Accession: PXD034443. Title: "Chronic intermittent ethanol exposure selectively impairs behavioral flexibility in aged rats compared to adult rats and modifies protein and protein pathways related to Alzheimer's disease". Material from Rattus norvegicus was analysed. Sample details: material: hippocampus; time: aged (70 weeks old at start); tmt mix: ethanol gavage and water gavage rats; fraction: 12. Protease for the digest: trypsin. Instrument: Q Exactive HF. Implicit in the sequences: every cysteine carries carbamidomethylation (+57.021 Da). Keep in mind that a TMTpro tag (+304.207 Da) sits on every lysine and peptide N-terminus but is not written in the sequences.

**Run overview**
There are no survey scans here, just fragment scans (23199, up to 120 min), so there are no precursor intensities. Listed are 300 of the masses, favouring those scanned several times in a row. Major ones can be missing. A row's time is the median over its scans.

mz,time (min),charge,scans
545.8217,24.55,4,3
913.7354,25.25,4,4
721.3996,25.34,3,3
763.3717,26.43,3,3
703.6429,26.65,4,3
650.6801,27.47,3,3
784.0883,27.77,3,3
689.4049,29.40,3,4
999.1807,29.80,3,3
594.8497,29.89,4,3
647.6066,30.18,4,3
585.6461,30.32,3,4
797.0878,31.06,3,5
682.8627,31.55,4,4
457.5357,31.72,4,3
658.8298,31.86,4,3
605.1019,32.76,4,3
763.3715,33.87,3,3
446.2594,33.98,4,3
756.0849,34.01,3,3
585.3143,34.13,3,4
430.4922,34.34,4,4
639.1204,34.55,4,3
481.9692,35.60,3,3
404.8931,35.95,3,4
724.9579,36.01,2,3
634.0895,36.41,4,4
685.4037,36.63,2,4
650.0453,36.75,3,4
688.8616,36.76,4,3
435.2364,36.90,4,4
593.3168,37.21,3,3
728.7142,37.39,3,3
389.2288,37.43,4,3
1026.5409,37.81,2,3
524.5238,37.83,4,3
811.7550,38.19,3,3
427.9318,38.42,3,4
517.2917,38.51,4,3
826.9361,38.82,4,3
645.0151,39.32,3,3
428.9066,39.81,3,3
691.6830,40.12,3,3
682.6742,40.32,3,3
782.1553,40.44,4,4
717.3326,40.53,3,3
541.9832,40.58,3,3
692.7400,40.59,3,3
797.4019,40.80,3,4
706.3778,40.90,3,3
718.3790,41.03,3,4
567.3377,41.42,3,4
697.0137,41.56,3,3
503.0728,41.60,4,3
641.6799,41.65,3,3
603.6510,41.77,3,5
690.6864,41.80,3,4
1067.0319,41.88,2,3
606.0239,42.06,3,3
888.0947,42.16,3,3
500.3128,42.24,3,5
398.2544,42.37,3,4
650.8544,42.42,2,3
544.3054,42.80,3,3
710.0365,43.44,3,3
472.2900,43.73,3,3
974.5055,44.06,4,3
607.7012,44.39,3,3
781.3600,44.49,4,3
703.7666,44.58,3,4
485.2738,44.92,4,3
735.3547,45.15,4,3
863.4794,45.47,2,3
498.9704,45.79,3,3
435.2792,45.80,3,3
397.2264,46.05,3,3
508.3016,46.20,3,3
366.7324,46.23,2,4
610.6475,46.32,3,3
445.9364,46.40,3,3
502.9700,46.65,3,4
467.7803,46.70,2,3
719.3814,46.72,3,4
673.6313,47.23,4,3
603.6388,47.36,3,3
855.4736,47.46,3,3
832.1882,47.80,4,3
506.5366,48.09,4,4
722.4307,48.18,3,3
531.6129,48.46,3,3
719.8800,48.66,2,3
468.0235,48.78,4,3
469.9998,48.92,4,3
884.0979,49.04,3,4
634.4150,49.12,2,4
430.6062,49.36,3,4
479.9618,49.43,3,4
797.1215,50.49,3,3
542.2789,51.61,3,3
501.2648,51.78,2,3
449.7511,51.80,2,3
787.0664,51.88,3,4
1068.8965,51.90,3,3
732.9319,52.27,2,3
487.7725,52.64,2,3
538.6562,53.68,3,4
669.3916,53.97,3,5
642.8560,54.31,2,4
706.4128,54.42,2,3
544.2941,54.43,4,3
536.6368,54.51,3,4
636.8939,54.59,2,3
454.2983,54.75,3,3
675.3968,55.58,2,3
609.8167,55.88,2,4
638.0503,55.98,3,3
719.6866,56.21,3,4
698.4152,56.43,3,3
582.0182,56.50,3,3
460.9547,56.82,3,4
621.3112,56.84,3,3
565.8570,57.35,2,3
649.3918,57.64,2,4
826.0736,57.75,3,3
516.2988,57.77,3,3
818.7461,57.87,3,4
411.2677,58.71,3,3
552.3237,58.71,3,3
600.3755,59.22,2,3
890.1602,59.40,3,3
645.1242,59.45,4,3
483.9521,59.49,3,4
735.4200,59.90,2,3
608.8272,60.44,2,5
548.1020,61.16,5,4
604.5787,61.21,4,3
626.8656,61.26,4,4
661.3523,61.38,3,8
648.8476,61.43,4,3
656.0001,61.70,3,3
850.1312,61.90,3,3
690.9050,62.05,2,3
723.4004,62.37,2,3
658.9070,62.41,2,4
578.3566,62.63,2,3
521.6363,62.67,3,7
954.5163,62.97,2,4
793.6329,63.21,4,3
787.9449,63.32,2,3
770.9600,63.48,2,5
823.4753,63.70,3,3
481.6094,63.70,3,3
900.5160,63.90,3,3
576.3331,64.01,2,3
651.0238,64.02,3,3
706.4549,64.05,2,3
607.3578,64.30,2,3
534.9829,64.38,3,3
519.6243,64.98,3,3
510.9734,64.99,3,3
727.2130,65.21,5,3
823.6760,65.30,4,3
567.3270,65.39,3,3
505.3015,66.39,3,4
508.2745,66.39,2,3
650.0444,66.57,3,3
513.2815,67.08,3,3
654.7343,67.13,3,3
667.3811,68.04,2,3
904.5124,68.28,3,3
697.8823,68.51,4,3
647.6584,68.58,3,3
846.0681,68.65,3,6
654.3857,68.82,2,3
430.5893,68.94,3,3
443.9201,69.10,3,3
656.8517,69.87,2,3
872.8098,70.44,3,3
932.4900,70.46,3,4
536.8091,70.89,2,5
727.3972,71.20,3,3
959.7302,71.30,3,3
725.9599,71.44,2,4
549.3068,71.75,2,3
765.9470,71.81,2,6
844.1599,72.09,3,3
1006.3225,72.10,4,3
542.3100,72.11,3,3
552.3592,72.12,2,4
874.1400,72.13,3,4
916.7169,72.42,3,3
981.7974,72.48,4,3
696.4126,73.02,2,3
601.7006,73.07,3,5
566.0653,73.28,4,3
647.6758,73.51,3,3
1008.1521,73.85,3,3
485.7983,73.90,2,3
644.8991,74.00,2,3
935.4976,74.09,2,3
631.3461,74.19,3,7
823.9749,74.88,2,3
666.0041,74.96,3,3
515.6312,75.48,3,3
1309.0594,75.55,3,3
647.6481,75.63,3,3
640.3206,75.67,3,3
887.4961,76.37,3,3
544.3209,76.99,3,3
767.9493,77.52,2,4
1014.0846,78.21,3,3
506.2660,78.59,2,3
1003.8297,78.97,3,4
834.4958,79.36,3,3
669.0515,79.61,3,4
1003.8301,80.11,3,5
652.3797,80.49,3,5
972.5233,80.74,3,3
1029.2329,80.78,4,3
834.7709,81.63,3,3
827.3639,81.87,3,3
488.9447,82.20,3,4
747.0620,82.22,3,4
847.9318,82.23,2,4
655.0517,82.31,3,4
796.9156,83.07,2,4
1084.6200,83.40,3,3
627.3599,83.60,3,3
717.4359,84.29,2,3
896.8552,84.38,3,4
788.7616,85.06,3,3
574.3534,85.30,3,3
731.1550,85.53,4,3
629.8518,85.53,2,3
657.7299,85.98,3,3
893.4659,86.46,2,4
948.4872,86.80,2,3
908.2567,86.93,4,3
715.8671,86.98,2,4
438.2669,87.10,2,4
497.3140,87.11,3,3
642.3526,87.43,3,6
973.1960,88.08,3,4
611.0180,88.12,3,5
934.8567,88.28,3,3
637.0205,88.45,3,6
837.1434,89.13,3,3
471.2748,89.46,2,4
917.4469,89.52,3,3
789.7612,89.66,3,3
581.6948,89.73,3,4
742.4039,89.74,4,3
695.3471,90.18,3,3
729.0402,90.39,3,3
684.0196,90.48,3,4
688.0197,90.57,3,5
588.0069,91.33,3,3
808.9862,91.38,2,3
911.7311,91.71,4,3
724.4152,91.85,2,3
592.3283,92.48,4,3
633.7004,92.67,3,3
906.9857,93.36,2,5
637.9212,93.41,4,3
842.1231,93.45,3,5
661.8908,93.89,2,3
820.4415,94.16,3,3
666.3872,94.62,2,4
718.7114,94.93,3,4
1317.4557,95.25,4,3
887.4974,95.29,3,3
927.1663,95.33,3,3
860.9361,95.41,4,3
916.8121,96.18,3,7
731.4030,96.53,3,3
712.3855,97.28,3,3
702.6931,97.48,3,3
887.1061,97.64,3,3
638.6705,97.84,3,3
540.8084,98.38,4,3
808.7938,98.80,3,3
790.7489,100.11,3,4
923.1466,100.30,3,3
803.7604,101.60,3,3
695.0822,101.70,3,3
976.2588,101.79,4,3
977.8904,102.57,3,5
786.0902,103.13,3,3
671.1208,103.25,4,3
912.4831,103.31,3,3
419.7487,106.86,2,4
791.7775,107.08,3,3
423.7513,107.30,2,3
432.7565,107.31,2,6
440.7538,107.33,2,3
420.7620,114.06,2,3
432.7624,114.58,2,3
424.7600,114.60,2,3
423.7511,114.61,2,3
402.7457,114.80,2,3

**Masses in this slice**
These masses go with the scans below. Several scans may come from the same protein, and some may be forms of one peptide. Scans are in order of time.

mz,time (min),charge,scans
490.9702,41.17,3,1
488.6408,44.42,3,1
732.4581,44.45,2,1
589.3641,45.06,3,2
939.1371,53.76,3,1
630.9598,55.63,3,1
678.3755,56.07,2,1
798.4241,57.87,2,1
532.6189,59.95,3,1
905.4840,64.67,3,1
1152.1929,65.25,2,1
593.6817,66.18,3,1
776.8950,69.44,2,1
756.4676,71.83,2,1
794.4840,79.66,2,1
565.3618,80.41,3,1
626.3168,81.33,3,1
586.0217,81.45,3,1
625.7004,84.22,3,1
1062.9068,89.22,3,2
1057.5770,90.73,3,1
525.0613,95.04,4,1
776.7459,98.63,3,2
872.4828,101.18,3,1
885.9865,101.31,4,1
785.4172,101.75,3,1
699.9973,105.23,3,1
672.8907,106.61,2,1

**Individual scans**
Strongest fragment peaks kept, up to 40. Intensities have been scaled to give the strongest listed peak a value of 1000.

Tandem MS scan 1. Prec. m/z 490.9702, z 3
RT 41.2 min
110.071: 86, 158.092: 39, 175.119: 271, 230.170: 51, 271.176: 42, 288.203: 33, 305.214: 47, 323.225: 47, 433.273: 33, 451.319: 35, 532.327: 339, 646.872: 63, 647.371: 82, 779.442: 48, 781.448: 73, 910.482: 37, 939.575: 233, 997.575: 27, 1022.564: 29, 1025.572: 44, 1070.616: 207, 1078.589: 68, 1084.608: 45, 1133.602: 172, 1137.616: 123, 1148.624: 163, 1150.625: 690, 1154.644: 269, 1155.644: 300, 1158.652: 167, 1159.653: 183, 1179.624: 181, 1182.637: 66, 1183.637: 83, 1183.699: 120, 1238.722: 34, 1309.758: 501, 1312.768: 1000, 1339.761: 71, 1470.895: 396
Marked peaks: 175.119 = y(1); 288.203 = y(2); 532.327 = y(4); 939.575 = b(3); 1070.616 = b(4); 1183.699 = b(5); 158.092 = y(1)-NH3; 271.176 = y(2)-NH3; 1470.895 = p; 305.214 = whole tag
Putative peptide: SKDMIIR, confident

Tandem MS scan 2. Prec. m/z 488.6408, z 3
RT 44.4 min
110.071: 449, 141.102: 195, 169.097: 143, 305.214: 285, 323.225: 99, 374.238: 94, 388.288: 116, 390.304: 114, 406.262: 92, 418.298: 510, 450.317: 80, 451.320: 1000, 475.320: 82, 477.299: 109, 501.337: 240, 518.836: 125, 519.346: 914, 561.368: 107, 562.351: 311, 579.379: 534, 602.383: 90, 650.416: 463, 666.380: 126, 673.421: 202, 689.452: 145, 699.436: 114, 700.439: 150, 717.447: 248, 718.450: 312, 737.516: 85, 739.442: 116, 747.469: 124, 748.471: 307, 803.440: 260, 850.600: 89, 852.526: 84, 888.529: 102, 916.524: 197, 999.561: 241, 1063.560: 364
Marked peaks: 451.320 = y(1); 579.379 = y(2); 650.416 = y(3); 747.469 = y(4); 374.238 = y(4)++; 418.298 = b(1); 519.346 = b(2); 717.447 = b(4); 561.368 = y(2)-H2O; 562.351 = y(2)-NH3; 501.337 = b(2)-H2O; 699.436 = b(4)-H2O; 390.304 = a(1); 689.452 = a(4); 141.102 = PA-CO internal; 169.097 = PA internal; 305.214 = whole tag
Putative peptide: ITPTPAQK, confident

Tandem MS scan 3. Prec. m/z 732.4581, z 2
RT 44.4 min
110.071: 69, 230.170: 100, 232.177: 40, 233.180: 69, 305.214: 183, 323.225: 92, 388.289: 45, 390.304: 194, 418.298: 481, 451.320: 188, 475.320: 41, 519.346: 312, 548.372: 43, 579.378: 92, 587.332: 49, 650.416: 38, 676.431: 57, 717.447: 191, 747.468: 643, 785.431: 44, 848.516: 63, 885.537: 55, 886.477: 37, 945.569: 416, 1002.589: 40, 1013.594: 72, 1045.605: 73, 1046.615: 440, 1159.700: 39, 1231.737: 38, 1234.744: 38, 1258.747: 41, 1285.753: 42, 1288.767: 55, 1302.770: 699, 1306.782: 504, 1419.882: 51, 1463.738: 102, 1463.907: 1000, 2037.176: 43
The same neutral mass as scan 2, at another charge and at about the same time. Shared peaks include scan 2's b(1), b(2), b(4), y(1), y(2), y(3) and y(4).
Marked peaks: 451.320 = y(1); 579.378 = y(2); 650.416 = y(3); 747.468 = y(4); 848.516 = y(5); 945.569 = y(6); 1046.615 = y(7); 418.298 = b(1); 519.346 = b(2); 717.447 = b(4); 885.537 = b(6); 1013.594 = b(7); 390.304 = a(1); 1463.907 = p; 305.214 = whole tag
Putative peptide: ITPTPAQK, confident

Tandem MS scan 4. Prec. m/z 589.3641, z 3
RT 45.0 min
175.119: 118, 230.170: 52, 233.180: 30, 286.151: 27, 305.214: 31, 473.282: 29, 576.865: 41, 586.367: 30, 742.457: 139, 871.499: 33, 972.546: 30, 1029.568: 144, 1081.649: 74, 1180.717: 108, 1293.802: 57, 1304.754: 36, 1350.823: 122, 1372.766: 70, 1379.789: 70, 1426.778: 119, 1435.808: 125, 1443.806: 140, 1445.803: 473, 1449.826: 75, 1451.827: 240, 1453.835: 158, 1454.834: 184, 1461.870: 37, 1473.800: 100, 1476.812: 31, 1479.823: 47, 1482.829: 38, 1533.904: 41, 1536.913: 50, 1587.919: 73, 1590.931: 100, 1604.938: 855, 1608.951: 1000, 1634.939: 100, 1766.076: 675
Marked peaks: 175.119 = y(1); 473.282 = y(4); 586.367 = y(5); 742.457 = y(7); 871.499 = y(8); 972.546 = y(9); 1029.568 = y(10); 1081.649 = b(5); 1180.717 = b(6); 1293.802 = b(7); 1350.823 = b(8); 286.151 = y(2)-NH3; 1766.076 = p; 305.214 = whole tag
Putative peptide: KGTEGVLGLQR, confident

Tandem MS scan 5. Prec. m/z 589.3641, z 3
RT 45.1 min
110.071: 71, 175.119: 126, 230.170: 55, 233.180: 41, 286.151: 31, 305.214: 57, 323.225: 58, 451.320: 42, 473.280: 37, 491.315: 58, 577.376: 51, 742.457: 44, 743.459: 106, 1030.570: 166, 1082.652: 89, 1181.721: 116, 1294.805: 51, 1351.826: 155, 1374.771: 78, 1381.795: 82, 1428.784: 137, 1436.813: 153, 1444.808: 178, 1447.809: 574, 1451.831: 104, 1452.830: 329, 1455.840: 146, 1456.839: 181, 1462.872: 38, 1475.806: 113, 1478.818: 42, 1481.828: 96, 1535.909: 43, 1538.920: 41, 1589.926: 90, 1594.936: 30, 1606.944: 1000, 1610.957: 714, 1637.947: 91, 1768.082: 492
Same precursor as scan 4 and at about the same time. Recurring here: that scan's y(1), y(4) and y(7).
Marked peaks: 175.119 = y(1); 473.280 = y(4); 742.457 = y(7); 286.151 = y(2)-NH3; 305.214 = whole tag
Putative peptide: KGTEGVLGLQR, fairly confident

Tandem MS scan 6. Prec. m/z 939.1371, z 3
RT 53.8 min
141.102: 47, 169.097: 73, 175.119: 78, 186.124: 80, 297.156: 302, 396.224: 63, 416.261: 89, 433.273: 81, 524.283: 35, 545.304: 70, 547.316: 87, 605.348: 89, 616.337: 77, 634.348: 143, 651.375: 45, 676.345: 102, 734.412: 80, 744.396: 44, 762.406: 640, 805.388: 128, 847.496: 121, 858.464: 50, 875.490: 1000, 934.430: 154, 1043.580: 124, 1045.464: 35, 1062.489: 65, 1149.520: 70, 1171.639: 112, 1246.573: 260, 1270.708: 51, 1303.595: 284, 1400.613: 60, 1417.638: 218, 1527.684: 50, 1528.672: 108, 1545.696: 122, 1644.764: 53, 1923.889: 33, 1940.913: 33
Marked peaks: 175.119 = y(1); 416.261 = y(3); 545.304 = y(4); 676.345 = y(5); 805.388 = y(6); 934.430 = y(7); 1062.489 = y(8); 1149.520 = y(9); 1246.573 = y(10); 1303.595 = y(11); 1417.638 = y(12); 1545.696 = y(13); 1644.764 = y(14); 1940.913 = y(17); 433.273 = b(1); 547.316 = b(2); 634.348 = b(3); 762.406 = b(4); 875.490 = b(5); 1043.580 = b(7); 1171.639 = b(8); 1270.708 = b(9); 1045.464 = y(8)-NH3; 1400.613 = y(12)-NH3; 1527.684 = y(13)-H2O; 1528.672 = y(13)-NH3; 1923.889 = y(17)-NH3; 616.337 = b(3)-H2O; 744.396 = b(4)-H2O; 858.464 = b(5)-NH3; 734.412 = a(4); 847.496 = a(5); 141.102 = PA-CO internal; 169.097 = PA internal; 297.156 = PAQ internal; 396.224 = PAQV internal; 524.283 = PAQVQ internal
Putative peptide: QNSQLPAQVQNGPSQEEMEIQR, confident

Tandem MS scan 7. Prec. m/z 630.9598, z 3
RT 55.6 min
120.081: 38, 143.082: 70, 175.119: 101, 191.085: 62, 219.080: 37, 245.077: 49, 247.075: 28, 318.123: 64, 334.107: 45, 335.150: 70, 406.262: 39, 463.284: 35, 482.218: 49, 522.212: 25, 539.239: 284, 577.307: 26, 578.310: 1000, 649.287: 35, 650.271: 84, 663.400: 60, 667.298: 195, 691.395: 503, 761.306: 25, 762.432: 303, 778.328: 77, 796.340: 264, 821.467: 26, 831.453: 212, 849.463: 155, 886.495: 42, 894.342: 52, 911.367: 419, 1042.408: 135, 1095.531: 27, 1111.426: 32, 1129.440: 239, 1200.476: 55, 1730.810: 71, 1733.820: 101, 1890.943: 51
Marked peaks: 175.119 = y(1); 335.150 = y(2); 482.218 = y(3); 539.239 = y(4); 667.298 = y(5); 796.340 = y(6); 911.367 = y(7); 1042.408 = y(8); 1129.440 = y(9); 1200.476 = y(10); 406.262 = b(1); 463.284 = b(2); 578.310 = b(3); 691.395 = b(4); 762.432 = b(5); 849.463 = b(6); 1095.531 = b(8); 318.123 = y(2)-NH3; 522.212 = y(4)-NH3; 650.271 = y(5)-NH3; 778.328 = y(6)-H2O; 894.342 = y(7)-NH3; 1111.426 = y(9)-H2O; 831.453 = b(6)-H2O; 663.400 = a(4); 821.467 = a(6); 191.085 = SM-CO internal; 219.080 = SM internal; 245.077 = DE internal; 247.075 = MD internal; 334.107 = SMD internal; 120.081 = F immonium
Putative peptide: TGDIASMDEQGFCR, confident

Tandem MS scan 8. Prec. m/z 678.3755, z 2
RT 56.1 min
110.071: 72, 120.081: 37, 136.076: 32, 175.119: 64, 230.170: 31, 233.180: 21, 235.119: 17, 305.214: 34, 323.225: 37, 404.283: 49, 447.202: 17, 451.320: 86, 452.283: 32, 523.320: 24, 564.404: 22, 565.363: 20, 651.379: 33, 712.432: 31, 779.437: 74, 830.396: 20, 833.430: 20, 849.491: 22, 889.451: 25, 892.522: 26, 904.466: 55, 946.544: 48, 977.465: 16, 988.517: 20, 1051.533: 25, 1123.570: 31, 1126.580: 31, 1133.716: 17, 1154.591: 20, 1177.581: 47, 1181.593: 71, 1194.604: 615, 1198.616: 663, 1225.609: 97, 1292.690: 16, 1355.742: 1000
Marked peaks: 175.119 = y(1); 833.430 = y(7); 904.466 = y(8); 452.283 = b(1); 523.320 = b(2); 651.379 = b(3); 779.437 = b(4); 892.522 = b(5); 447.202 = y(4)-NH3; 1355.742 = p; 120.081 = F immonium; 305.214 = whole tag
Putative peptide: FAQQITGMR, fairly confident

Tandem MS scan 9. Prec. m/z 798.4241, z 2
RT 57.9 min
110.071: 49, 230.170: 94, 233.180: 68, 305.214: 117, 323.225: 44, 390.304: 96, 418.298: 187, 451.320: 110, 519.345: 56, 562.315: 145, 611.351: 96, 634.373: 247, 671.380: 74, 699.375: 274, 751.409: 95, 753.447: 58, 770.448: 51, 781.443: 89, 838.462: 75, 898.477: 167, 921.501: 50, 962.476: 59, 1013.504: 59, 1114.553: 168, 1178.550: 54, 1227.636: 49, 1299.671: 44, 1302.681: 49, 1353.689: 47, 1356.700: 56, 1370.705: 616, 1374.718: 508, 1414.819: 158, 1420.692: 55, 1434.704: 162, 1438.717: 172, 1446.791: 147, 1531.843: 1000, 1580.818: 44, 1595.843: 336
Marked peaks: 451.320 = y(1); 611.351 = y(2); 962.476 = y(5); 1178.550 = y(7); 418.298 = b(1); 519.345 = b(2); 634.373 = b(3); 781.443 = b(4); 838.462 = b(5); 751.409 = y(4)-CH4SO; 898.477 = y(5)-CH4SO; 1013.504 = y(6)-CH4SO; 1114.553 = y(7)-CH4SO; 921.501 = b(6)-CH4SO; 390.304 = a(1); 753.447 = a(4); 1595.843 = p; 305.214 = whole tag
Putative peptide: ITDFGM[+15.9949]CK, confident

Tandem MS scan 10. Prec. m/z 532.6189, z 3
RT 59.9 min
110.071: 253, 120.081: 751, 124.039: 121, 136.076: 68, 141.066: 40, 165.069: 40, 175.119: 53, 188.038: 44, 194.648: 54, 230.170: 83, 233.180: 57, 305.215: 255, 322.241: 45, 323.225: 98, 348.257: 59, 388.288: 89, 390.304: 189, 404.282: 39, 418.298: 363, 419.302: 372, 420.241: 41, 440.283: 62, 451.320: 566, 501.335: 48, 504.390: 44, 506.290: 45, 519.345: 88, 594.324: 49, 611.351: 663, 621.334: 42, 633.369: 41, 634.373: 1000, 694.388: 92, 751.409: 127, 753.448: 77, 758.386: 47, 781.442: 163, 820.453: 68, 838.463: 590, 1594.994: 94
The same neutral mass as scan 9, at another charge, but 2 min later. Shared peaks include that scan's b(1), b(2), b(3), b(4), b(5), y(1) and y(2).
Marked peaks: 451.320 = y(1); 611.351 = y(2); 758.386 = y(3); 418.298 = b(1); 519.345 = b(2); 634.373 = b(3); 781.442 = b(4); 838.463 = b(5); 594.324 = y(2)-NH3; 694.388 = y(3)-CH4SO; 751.409 = y(4)-CH4SO; 501.335 = b(2)-H2O; 820.453 = b(5)-H2O; 390.304 = a(1); 753.448 = a(4); 120.081 = F immonium; 305.215 = whole tag
Putative peptide: ITDFGM[+15.9949]CK, confident

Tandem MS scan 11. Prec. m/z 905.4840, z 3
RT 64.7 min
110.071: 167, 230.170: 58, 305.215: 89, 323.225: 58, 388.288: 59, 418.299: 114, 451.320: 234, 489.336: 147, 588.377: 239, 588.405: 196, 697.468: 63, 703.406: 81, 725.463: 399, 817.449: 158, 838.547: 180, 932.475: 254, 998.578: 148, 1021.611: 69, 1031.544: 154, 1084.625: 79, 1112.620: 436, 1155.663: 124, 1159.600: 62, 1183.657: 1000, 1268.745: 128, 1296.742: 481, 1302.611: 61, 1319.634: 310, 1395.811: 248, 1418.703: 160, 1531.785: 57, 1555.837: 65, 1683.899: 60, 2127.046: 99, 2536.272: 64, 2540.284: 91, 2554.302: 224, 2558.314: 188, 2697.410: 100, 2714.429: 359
Marked peaks: 451.320 = y(1); 588.377 = y(2); 703.406 = y(3); 817.449 = y(4); 932.475 = y(5); 1031.544 = y(6); 1159.600 = y(7); 1319.634 = y(8); 1418.703 = y(9); 1531.785 = y(10); 418.299 = b(1); 489.336 = b(2); 588.405 = b(3); 725.463 = b(4); 838.547 = b(5); 998.578 = b(6); 1112.620 = b(7); 1183.657 = b(8); 1296.742 = b(9); 1395.811 = b(10); 1555.837 = b(11); 1683.899 = b(12); 1302.611 = y(8)-NH3; 697.468 = a(4); 1084.625 = a(7); 1155.663 = a(8); 1268.745 = a(9); 2714.429 = p; 110.071 = H immonium; 305.215 = whole tag
Putative peptide: IAVHLCNALVCQVDNDHK, confident

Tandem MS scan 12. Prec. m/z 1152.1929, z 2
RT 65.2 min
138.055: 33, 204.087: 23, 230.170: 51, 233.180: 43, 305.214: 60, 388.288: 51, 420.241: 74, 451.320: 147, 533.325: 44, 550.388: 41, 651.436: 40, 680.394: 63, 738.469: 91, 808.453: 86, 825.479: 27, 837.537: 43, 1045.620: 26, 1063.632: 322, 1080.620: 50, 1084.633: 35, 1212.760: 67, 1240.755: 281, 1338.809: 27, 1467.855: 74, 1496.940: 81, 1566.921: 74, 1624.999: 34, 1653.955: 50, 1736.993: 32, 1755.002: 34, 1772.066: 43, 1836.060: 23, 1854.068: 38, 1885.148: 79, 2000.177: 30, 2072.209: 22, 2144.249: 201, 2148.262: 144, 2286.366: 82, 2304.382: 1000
Marked peaks: 451.320 = y(1); 550.388 = y(2); 651.436 = y(3); 738.469 = y(4); 837.537 = y(5); 1063.632 = y(7); 420.241 = b(1); 533.325 = b(2); 680.394 = b(3); 808.453 = b(4); 1240.755 = b(5); 1045.620 = y(7)-H2O; 1212.760 = a(5); 305.214 = whole tag
Putative peptide: DLFQKPEVSTVK, confident

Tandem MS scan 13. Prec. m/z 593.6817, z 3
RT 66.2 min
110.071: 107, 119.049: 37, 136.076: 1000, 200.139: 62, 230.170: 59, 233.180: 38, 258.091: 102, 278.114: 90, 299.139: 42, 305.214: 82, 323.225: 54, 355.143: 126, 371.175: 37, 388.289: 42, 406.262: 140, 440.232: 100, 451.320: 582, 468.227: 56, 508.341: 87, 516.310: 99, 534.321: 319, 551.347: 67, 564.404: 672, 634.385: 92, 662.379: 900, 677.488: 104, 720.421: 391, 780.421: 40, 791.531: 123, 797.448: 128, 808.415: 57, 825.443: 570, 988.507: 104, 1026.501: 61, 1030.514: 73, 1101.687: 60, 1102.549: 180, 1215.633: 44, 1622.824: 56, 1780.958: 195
Marked peaks: 451.320 = y(1); 564.404 = y(2); 677.488 = y(3); 791.531 = y(4); 406.262 = b(1); 534.321 = b(2); 662.379 = b(3); 825.443 = b(4); 988.507 = b(5); 1102.549 = b(6); 1215.633 = b(7); 516.310 = b(2)-H2O; 808.415 = b(4)-NH3; 634.385 = a(3); 797.448 = a(4); 278.114 = YN internal; 136.076 = Y immonium; 305.214 = whole tag
Putative peptide: TQQYYNILK, confident

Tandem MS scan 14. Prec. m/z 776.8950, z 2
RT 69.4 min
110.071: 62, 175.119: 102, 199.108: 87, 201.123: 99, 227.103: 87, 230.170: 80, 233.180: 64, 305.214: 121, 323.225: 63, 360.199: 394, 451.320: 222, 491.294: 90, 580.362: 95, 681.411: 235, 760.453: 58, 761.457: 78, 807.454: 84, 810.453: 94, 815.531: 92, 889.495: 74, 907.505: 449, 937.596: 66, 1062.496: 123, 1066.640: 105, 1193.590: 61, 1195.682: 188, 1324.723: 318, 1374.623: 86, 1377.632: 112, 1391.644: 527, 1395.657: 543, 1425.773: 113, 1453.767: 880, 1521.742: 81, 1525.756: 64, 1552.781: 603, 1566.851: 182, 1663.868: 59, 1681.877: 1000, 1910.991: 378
Marked peaks: 175.119 = y(1); 360.199 = y(3); 1062.496 = y(9); 491.294 = b(1); 1193.590 = b(7); 1552.781 = p; 305.214 = whole tag
Putative peptide: WWNSLSDGQR, fairly confident

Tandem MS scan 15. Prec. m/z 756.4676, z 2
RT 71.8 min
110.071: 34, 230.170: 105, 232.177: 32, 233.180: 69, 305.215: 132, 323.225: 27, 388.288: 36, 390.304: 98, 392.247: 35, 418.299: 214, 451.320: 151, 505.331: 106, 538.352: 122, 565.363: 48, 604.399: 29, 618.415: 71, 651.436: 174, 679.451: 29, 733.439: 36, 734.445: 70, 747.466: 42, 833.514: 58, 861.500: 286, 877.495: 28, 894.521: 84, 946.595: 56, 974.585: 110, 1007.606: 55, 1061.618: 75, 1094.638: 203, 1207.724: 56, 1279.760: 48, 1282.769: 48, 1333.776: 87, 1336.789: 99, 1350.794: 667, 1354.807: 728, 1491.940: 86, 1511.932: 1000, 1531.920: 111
Marked peaks: 451.320 = y(1); 538.352 = y(2); 651.436 = y(3); 894.521 = y(5); 1007.606 = y(6); 1094.638 = y(7); 418.299 = b(1); 505.331 = b(2); 618.415 = b(3); 861.500 = b(5); 974.585 = b(6); 1061.618 = b(7); 877.495 = y(5)-NH3; 390.304 = a(1); 946.595 = a(6); 747.466 = p-H2O++; 1511.932 = p; 305.215 = whole tag
Putative peptide: ISLQDLSK, confident

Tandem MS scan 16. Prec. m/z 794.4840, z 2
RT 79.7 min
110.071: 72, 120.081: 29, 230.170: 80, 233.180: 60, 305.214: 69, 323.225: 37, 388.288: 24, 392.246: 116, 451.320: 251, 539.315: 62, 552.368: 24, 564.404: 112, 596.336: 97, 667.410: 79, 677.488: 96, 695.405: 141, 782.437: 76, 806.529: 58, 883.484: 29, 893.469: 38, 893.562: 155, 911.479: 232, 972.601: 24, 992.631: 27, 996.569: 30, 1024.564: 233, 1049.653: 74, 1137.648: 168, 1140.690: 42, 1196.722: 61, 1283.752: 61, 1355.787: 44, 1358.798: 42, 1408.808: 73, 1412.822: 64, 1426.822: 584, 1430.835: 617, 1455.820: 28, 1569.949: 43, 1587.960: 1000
Marked peaks: 451.320 = y(1); 564.404 = y(2); 677.488 = y(3); 806.529 = y(4); 893.562 = y(5); 992.631 = y(6); 1049.653 = y(7); 1196.722 = y(8); 392.246 = b(1); 539.315 = b(2); 596.336 = b(3); 695.405 = b(4); 782.437 = b(5); 911.479 = b(6); 1024.564 = b(7); 1137.648 = b(8); 893.469 = b(6)-H2O; 667.410 = a(4); 883.484 = a(6); 996.569 = a(7); 1587.960 = p; 120.081 = F immonium; 305.214 = whole tag
Putative peptide: SFGVSELLK, confident

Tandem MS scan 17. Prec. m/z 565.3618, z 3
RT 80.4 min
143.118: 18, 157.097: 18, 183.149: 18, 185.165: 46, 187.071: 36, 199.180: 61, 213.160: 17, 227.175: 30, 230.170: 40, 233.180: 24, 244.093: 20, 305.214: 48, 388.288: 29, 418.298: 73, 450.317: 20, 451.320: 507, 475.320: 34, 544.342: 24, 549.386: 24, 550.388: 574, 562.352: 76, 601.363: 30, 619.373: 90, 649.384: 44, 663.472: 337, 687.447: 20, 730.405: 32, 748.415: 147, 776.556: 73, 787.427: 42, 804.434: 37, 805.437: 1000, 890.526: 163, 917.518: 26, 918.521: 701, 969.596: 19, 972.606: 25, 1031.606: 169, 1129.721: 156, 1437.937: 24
Marked peaks: 451.320 = y(1); 550.388 = y(2); 663.472 = y(3); 776.556 = y(4); 418.298 = b(1); 475.320 = b(2); 562.352 = b(3); 619.373 = b(4); 748.415 = b(5); 805.437 = b(6); 918.521 = b(7); 1031.606 = b(8); 544.342 = b(3)-H2O; 601.363 = b(4)-H2O; 730.405 = b(5)-H2O; 787.427 = b(6)-H2O; 890.526 = a(7); 185.165 = IV-CO internal; 187.071 = GE internal; 199.180 = LI-CO internal; 213.160 = IV internal; 227.175 = LI internal; 244.093 = GEG internal; 305.214 = whole tag
Putative peptide: LGSGEGLIIVK, confident

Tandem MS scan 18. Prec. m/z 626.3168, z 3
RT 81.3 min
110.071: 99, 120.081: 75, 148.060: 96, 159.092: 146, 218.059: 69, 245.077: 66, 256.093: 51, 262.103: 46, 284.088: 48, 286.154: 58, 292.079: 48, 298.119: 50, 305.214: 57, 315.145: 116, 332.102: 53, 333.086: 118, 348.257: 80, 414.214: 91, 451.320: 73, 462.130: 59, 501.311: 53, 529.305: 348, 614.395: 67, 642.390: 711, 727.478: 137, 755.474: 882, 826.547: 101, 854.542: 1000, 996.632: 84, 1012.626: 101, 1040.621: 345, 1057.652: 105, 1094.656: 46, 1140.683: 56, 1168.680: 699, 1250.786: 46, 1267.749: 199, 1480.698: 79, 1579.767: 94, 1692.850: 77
Marked peaks: 148.060 = y(1); 262.103 = y(2); 529.305 = b(2); 642.390 = b(3); 755.474 = b(4); 854.542 = b(5); 1040.621 = b(6); 1168.680 = b(7); 1267.749 = b(8); 245.077 = y(2)-NH3; 462.130 = y(4)-NH3; 501.311 = a(2); 614.395 = a(3); 727.478 = a(4); 826.547 = a(5); 1012.626 = a(6); 1140.683 = a(7); 218.059 = CG internal; 286.154 = VW internal; 292.079 = MC internal; 315.145 = WQ internal; 332.102 = CGN internal; 414.214 = VWQ internal; 110.071 = H immonium; 159.092 = W immonium; 305.214 = whole tag
Putative peptide: SHLIVWQVMCGNE, confident

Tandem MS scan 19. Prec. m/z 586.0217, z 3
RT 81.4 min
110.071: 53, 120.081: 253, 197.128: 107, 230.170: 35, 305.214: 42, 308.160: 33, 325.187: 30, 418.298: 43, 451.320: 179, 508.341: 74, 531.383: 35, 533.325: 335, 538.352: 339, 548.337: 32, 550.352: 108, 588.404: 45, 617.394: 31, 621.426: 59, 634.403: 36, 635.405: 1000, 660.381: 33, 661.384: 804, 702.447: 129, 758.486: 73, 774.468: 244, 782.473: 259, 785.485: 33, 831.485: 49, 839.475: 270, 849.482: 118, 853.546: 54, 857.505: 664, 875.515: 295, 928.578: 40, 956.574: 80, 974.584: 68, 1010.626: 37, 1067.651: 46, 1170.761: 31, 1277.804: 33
Marked peaks: 451.320 = y(1); 538.352 = y(2); 635.405 = y(3); 782.473 = y(4); 548.337 = y(7)++; 533.325 = b(2); 661.384 = b(3); 774.468 = b(4); 875.515 = b(5); 974.584 = b(6); 617.394 = y(3)-H2O; 857.505 = b(5)-H2O; 956.574 = b(6)-H2O; 120.081 = F immonium; 305.214 = whole tag
Putative peptide: DIQLTVFPSK, confident
Likely interfering peptide: LLGNM[+15.9949]IVIVLGHHLGK, charge 4, m/z 585.36; its peaks: 508.341 = y(2); 531.383 = b(2); 588.404 = b(3); 621.426 = y(3); 702.447 = b(4); 758.486 = y(4); 849.482 = b(5); 1277.804 = y(9)

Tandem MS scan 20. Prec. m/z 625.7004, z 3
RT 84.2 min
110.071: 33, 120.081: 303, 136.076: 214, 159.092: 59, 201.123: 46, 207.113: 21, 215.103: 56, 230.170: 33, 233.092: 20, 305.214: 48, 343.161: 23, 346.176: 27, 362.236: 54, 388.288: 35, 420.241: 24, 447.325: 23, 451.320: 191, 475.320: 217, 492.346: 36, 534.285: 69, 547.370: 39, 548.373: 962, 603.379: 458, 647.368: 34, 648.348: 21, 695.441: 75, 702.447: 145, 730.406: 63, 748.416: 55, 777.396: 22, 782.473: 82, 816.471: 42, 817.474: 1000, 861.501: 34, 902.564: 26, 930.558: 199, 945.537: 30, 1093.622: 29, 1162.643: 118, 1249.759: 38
Marked peaks: 451.320 = y(1); 548.373 = y(2); 695.441 = y(3); 782.473 = y(4); 945.537 = y(5); 362.236 = b(1); 475.320 = b(2); 603.379 = b(3); 702.447 = b(4); 817.474 = b(5); 930.558 = b(6); 1093.622 = b(7); 1162.643 = b(8)-H2O; 447.325 = a(2); 902.564 = a(6); 215.103 = VD internal; 343.161 = QVD internal; 120.081 = F immonium; 136.076 = Y immonium; 305.214 = whole tag
Putative peptide: GIQVDIYSFPK, confident

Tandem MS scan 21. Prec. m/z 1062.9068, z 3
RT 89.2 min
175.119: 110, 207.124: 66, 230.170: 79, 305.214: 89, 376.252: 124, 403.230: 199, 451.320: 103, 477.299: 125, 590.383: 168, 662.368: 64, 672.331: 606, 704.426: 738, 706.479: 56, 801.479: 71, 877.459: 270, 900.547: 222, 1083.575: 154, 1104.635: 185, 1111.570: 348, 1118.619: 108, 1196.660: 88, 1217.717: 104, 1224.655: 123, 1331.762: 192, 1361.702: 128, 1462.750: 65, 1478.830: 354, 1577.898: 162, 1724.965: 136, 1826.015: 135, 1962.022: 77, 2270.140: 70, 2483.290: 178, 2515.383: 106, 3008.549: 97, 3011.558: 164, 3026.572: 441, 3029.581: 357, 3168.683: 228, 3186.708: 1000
Marked peaks: 175.119 = y(1); 403.230 = y(3); 672.331 = y(6); 1104.635 = y(7); 1217.717 = y(8); 1331.762 = y(9); 1478.830 = y(10); 1577.898 = y(11); 1724.965 = y(12); 1826.015 = y(13); 2483.290 = y(18); 376.252 = b(1); 477.299 = b(2); 590.383 = b(3); 704.426 = b(4); 801.479 = b(5); 900.547 = b(6); 1118.619 = b(7); 1361.702 = b(9); 1462.750 = b(10); 2515.383 = b(16); 2270.140 = y(16)-NH3; 3186.708 = p; 305.214 = whole tag
Putative peptide: ATLNPVW[+31.9898]NETFVFNLKPGDVER, fairly confident

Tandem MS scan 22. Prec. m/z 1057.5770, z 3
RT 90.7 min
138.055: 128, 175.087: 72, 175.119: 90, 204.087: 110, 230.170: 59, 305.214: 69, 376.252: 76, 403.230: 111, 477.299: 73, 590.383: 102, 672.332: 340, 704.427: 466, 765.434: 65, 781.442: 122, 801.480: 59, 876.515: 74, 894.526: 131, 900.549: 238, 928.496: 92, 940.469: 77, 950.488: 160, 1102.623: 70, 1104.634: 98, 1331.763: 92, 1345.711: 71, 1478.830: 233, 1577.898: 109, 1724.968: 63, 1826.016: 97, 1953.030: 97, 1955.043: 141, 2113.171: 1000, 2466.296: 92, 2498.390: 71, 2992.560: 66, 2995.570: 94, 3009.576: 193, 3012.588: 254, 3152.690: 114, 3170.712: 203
Compared with scan 21, the neutral mass is about 15.99 Da lighter. Recurring here: that scan's y(3), y(6), y(7), y(9), y(10), y(11), y(12) and y(13). Moved by the same mass: that scan's b(7) to 1102.623, b(9) to 1345.711.
Marked peaks: 175.119 = y(1); 403.230 = y(3); 672.332 = y(6); 1104.634 = y(7); 1331.763 = y(9); 1478.830 = y(10); 1577.898 = y(11); 1724.968 = y(12); 1826.016 = y(13); 1955.043 = y(14); 376.252 = b(1); 477.299 = b(2); 590.383 = b(3); 704.427 = b(4); 801.480 = b(5); 900.549 = b(6); 1102.623 = b(7); 1345.711 = b(9); 3170.712 = p; 305.214 = whole tag
Putative peptide: ATLNPVW[+15.9949]NETFVFNLKPGDVER, fairly confident

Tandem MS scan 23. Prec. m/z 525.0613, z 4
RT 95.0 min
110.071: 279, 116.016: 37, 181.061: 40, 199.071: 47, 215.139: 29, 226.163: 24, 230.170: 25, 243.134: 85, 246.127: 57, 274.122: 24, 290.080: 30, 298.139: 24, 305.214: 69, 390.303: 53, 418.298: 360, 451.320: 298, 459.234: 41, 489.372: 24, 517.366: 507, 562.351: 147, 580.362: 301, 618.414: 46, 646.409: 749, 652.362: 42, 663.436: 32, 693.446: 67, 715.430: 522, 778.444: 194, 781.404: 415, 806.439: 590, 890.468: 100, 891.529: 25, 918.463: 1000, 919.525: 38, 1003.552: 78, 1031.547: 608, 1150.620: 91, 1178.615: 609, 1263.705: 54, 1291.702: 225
Marked peaks: 451.320 = y(1); 226.163 = y(1)++; 580.362 = y(2); 693.446 = y(3); 652.362 = b(3); 781.404 = b(4); 918.463 = b(5); 1031.547 = b(6); 1178.615 = b(7); 1291.702 = b(8); 562.351 = y(2)-H2O; 890.468 = a(5); 1003.552 = a(6); 1150.620 = a(7); 1263.705 = a(8); 215.139 = LE-CO internal; 243.134 = LE internal; 110.071 = H immonium; 305.214 = whole tag
Putative peptide: EFAEHIFLLLEK, confident

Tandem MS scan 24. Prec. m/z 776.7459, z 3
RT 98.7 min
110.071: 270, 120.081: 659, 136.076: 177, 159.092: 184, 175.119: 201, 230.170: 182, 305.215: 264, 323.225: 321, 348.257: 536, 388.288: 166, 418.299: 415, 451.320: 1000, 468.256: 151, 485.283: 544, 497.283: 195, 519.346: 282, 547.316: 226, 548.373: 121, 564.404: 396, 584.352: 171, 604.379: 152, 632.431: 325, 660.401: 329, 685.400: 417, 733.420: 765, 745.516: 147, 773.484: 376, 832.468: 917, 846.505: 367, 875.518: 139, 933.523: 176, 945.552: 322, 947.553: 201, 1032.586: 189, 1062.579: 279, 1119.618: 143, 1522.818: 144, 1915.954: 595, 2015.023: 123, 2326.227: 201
Marked peaks: 175.119 = y(1); 485.283 = y(4); 584.352 = y(5); 685.400 = y(6); 832.468 = y(7); 945.552 = y(8); 1032.586 = y(9); 1119.618 = y(10); 418.299 = b(1); 604.379 = b(2); 733.420 = b(3); 846.505 = b(4); 947.553 = b(5); 1062.579 = b(6); 468.256 = y(4)-NH3; 120.081 = F immonium; 159.092 = W immonium; 305.215 = whole tag
Putative peptide: LWELTDM[+15.9949]SSIFTVPNVR, confident

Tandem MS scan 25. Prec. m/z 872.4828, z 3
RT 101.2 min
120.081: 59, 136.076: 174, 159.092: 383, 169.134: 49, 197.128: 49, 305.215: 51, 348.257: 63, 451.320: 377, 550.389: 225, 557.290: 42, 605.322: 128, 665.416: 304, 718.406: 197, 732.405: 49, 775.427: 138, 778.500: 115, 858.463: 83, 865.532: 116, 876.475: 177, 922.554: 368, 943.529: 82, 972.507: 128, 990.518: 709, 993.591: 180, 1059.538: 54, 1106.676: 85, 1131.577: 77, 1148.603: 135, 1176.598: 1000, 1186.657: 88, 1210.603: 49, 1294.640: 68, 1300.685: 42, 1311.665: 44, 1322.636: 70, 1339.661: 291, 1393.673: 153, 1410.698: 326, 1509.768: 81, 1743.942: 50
Marked peaks: 451.320 = y(1); 550.389 = y(2); 665.416 = y(3); 778.500 = y(4); 865.532 = y(5); 922.554 = y(6); 993.591 = y(7); 1106.676 = y(8); 605.322 = b(3); 718.406 = b(4); 775.427 = b(5); 876.475 = b(6); 990.518 = b(7); 1176.598 = b(8); 1339.661 = b(9); 1410.698 = b(10); 1509.768 = b(11); 858.463 = b(6)-H2O; 972.507 = b(7)-H2O; 1322.636 = b(9)-NH3; 1393.673 = b(10)-NH3; 1148.603 = a(8); 1311.665 = a(9); 136.076 = Y immonium; 159.092 = W immonium; 305.215 = whole tag
Putative peptide: QGDIGTNWYAVLAGSLDVK, confident

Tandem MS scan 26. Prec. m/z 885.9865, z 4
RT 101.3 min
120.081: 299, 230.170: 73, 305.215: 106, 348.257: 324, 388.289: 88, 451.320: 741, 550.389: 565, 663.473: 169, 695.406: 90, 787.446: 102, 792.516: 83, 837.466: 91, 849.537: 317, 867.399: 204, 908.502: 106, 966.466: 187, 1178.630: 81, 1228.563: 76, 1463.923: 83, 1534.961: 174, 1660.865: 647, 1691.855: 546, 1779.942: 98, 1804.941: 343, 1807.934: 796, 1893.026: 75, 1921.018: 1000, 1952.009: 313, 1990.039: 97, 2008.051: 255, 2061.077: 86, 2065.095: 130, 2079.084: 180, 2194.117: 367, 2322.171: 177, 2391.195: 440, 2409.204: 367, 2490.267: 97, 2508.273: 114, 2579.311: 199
Marked peaks: 451.320 = y(1); 550.389 = y(2); 663.473 = y(3); 792.516 = y(4); 849.537 = y(5); 867.399 = b(4); 966.466 = b(5); 1228.563 = b(7); 1660.865 = b(8); 1807.934 = b(9); 1921.018 = b(10); 2008.051 = b(11); 2079.084 = b(12); 2194.117 = b(13); 2322.171 = b(14); 2409.204 = b(15); 2508.273 = b(16); 2579.311 = b(17); 1990.039 = b(11)-H2O; 2061.077 = b(12)-H2O; 2391.195 = b(15)-H2O; 2490.267 = b(16)-H2O; 1779.942 = a(9); 1893.026 = a(10); 695.406 = FDK internal; 120.081 = F immonium; 305.215 = whole tag
Putative peptide: WCTDVFDKFISADQSVALGELVK, confident

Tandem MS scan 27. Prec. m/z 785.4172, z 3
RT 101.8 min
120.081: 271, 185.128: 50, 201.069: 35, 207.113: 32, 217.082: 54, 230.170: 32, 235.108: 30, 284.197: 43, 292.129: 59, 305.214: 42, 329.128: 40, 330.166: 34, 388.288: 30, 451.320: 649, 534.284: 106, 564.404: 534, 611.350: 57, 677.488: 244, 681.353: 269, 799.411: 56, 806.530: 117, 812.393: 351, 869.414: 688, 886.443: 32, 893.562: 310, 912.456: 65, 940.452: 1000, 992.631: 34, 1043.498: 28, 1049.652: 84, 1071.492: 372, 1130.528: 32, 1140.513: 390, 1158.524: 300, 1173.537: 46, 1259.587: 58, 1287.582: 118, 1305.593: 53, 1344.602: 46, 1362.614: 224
Against scan 16, this peptide measures about 766.28 Da heavier. Shared peaks include that scan's y(1), y(2), y(3), y(4), y(5), y(6) and y(7). Moved by the same mass: that scan's b(1) to 1158.524 (b(8) here), b(2) to 1305.593 (b(9) here), b(3) to 1362.614 (b(10) here).
Marked peaks: 451.320 = y(1); 564.404 = y(2); 677.488 = y(3); 806.530 = y(4); 893.562 = y(5); 992.631 = y(6); 1049.652 = y(7); 534.284 = b(2); 681.353 = b(3); 812.393 = b(4); 869.414 = b(5); 940.452 = b(6); 1071.492 = b(7); 1158.524 = b(8); 1305.593 = b(9); 1362.614 = b(10); 1140.513 = b(8)-H2O; 1287.582 = b(9)-H2O; 1344.602 = b(10)-H2O; 912.456 = a(6); 1043.498 = a(7); 1130.528 = a(8); 207.113 = SF-CO internal; 217.082 = SE internal; 235.108 = SF internal; 292.129 = SFG internal; 330.166 = SEL internal; 120.081 = F immonium; 305.214 = whole tag
Putative peptide: NDFMGAMSFGVSELLK, confident

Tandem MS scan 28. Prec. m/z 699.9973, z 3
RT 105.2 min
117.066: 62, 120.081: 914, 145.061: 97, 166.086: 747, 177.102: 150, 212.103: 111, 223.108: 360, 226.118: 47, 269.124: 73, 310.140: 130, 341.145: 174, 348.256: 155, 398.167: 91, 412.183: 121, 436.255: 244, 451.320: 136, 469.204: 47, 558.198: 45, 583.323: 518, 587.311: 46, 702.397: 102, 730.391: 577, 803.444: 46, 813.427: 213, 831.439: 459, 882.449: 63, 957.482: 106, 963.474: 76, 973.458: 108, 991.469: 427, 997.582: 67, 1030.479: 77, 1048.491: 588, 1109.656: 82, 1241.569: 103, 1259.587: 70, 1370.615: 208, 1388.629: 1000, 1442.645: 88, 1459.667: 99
Marked peaks: 166.086 = y(1); 223.108 = y(2); 310.140 = y(3); 436.255 = b(1); 583.323 = b(2); 730.391 = b(3); 831.439 = b(4); 991.469 = b(5); 1048.491 = b(6); 1259.587 = b(8); 1388.629 = b(9); 1459.667 = b(10); 813.427 = b(4)-H2O; 973.458 = b(5)-H2O; 1030.479 = b(6)-H2O; 1241.569 = b(8)-H2O; 1370.615 = b(9)-H2O; 1442.645 = b(10)-NH3; 702.397 = a(3); 803.444 = a(4); 963.474 = a(5); 117.066 = SG-CO internal; 145.061 = SG internal; 212.103 = PN internal; 269.124 = GPN internal; 341.145 = PNE internal; 398.167 = GPNE internal; 412.183 = PNEA internal; 120.081 = F immonium
Putative peptide: MFFTCGPNEAMVVSGF, confident

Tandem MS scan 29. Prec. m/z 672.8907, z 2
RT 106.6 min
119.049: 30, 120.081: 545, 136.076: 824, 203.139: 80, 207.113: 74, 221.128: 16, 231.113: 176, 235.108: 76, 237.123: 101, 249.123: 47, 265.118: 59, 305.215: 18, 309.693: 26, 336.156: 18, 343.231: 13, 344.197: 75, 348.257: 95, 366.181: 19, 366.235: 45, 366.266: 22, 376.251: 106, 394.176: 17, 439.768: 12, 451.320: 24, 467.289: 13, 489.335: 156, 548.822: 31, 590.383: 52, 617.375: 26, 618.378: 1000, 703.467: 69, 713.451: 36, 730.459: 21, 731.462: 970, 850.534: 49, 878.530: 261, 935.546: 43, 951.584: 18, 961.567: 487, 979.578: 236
Marked peaks: 203.139 = y(2); 376.251 = b(1); 489.335 = b(2); 618.378 = b(3); 731.462 = b(4); 878.530 = b(5); 979.578 = b(6); 713.451 = b(4)-H2O; 961.567 = b(6)-H2O; 348.257 = a(1); 590.383 = a(3); 703.467 = a(4); 850.534 = a(5); 951.584 = a(6); 207.113 = YA-CO internal; 221.128 = FT-CO internal; 231.113 = FT-H2O internal; 235.108 = YA internal; 237.123 = TY-CO internal; 249.123 = FT internal; 265.118 = TY internal; 336.156 = TYA internal; 120.081 = F immonium; 136.076 = Y immonium; 305.215 = whole tag
Putative peptide: ALEIFTYAL, confident

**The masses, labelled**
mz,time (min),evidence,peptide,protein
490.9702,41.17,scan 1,SKDMIIR,Acsf2
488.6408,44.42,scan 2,ITPTPAQK,Ppp1r12c
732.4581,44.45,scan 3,ITPTPAQK,Ppp1r12c
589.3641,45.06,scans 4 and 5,KGTEGVLGLQR,Ppp1r12c
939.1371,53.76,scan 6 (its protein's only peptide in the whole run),QNSQLPAQVQNGPSQEEMEIQR,Enah (rests on one peptide)
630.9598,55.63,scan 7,TGDIASMDEQGFCR,Acsf2
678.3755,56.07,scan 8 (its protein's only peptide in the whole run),FAQQITGMR,Rab12 (rests on one peptide)
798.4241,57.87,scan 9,ITDFGM[+15.9949]CK,Prkcg
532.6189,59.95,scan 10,ITDFGM[+15.9949]CK,Prkcg
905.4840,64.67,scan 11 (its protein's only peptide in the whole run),IAVHLCNALVCQVDNDHK,Zer1 (rests on one peptide)
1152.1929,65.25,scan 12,DLFQKPEVSTVK,Hspa12a
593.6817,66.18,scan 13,TQQYYNILK,Acsf2
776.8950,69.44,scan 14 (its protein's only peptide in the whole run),WWNSLSDGQR,Parl (rests on one peptide)
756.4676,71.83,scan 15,ISLQDLSK,Ppp1r12c
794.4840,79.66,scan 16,SFGVSELLK,Prkcg
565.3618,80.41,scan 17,LGSGEGLIIVK,Rapgef4
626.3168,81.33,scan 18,SHLIVWQVMCGNE,Spag9
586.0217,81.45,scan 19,DIQLTVFPSK,Vcam1
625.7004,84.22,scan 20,GIQVDIYSFPK,Vcam1
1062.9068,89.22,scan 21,ATLNPVW[+31.9898]NETFVFNLKPGDVER,Prkcg
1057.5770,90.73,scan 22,ATLNPVW[+15.9949]NETFVFNLKPGDVER,Prkcg
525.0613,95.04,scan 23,EFAEHIFLLLEK,Cmas
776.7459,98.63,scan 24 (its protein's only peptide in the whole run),LWELTDM[+15.9949]SSIFTVPNVR,Cdk14 (rests on one peptide)
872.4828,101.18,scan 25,QGDIGTNWYAVLAGSLDVK,Rapgef4
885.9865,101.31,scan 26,WCTDVFDKFISADQSVALGELVK,Hspa12a
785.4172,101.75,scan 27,NDFMGAMSFGVSELLK,Prkcg
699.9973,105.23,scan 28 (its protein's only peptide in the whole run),MFFTCGPNEAMVVSGF,Flot1 (rests on one peptide)
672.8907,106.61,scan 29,ALEIFTYAL,Hspa12a

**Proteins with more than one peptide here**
- Scans 1, 7 and 13: 3 peptides of Medium-chain acyl-CoA ligase ACSF2, mitochondrial (Acsf2, Q499N5). These scans cover residues 183-191, 491-504 and 509-515 of its 615 residues.
- Scans 2, 3, 4, 5 and 15: 3 peptides of Protein phosphatase 1 regulatory subunit (Ppp1r12c, A0A0G2K4R1). These scans cover residues 358-365, 441-451 and 473-480 of its 784 residues.
- Scans 9, 10, 16, 21, 22 and 27: 4 peptides of Protein kinase C gamma type (Prkcg, P63319). These scans cover residues 217-238, 253-268 and 496-503 of its 697 residues.
- Scans 12, 26 and 29: 3 peptides of Heat shock 70 kDa protein 12A (Hspa12a, A0A8I6A691). These scans cover residues 181-189, 481-492 and 579-601 of its 691 residues.
- Scans 17 and 25: 2 peptides of Rap guanine nucleotide exchange factor 4 (Rapgef4, D3KR63). These scans cover residues 73-91 and 703-713 of its 1011 residues.
- Scans 19 and 20: 2 peptides of Vascular cell adhesion protein 1 (Vcam1, P29534). These scans cover residues 107-117 and 602-611 of its 739 residues.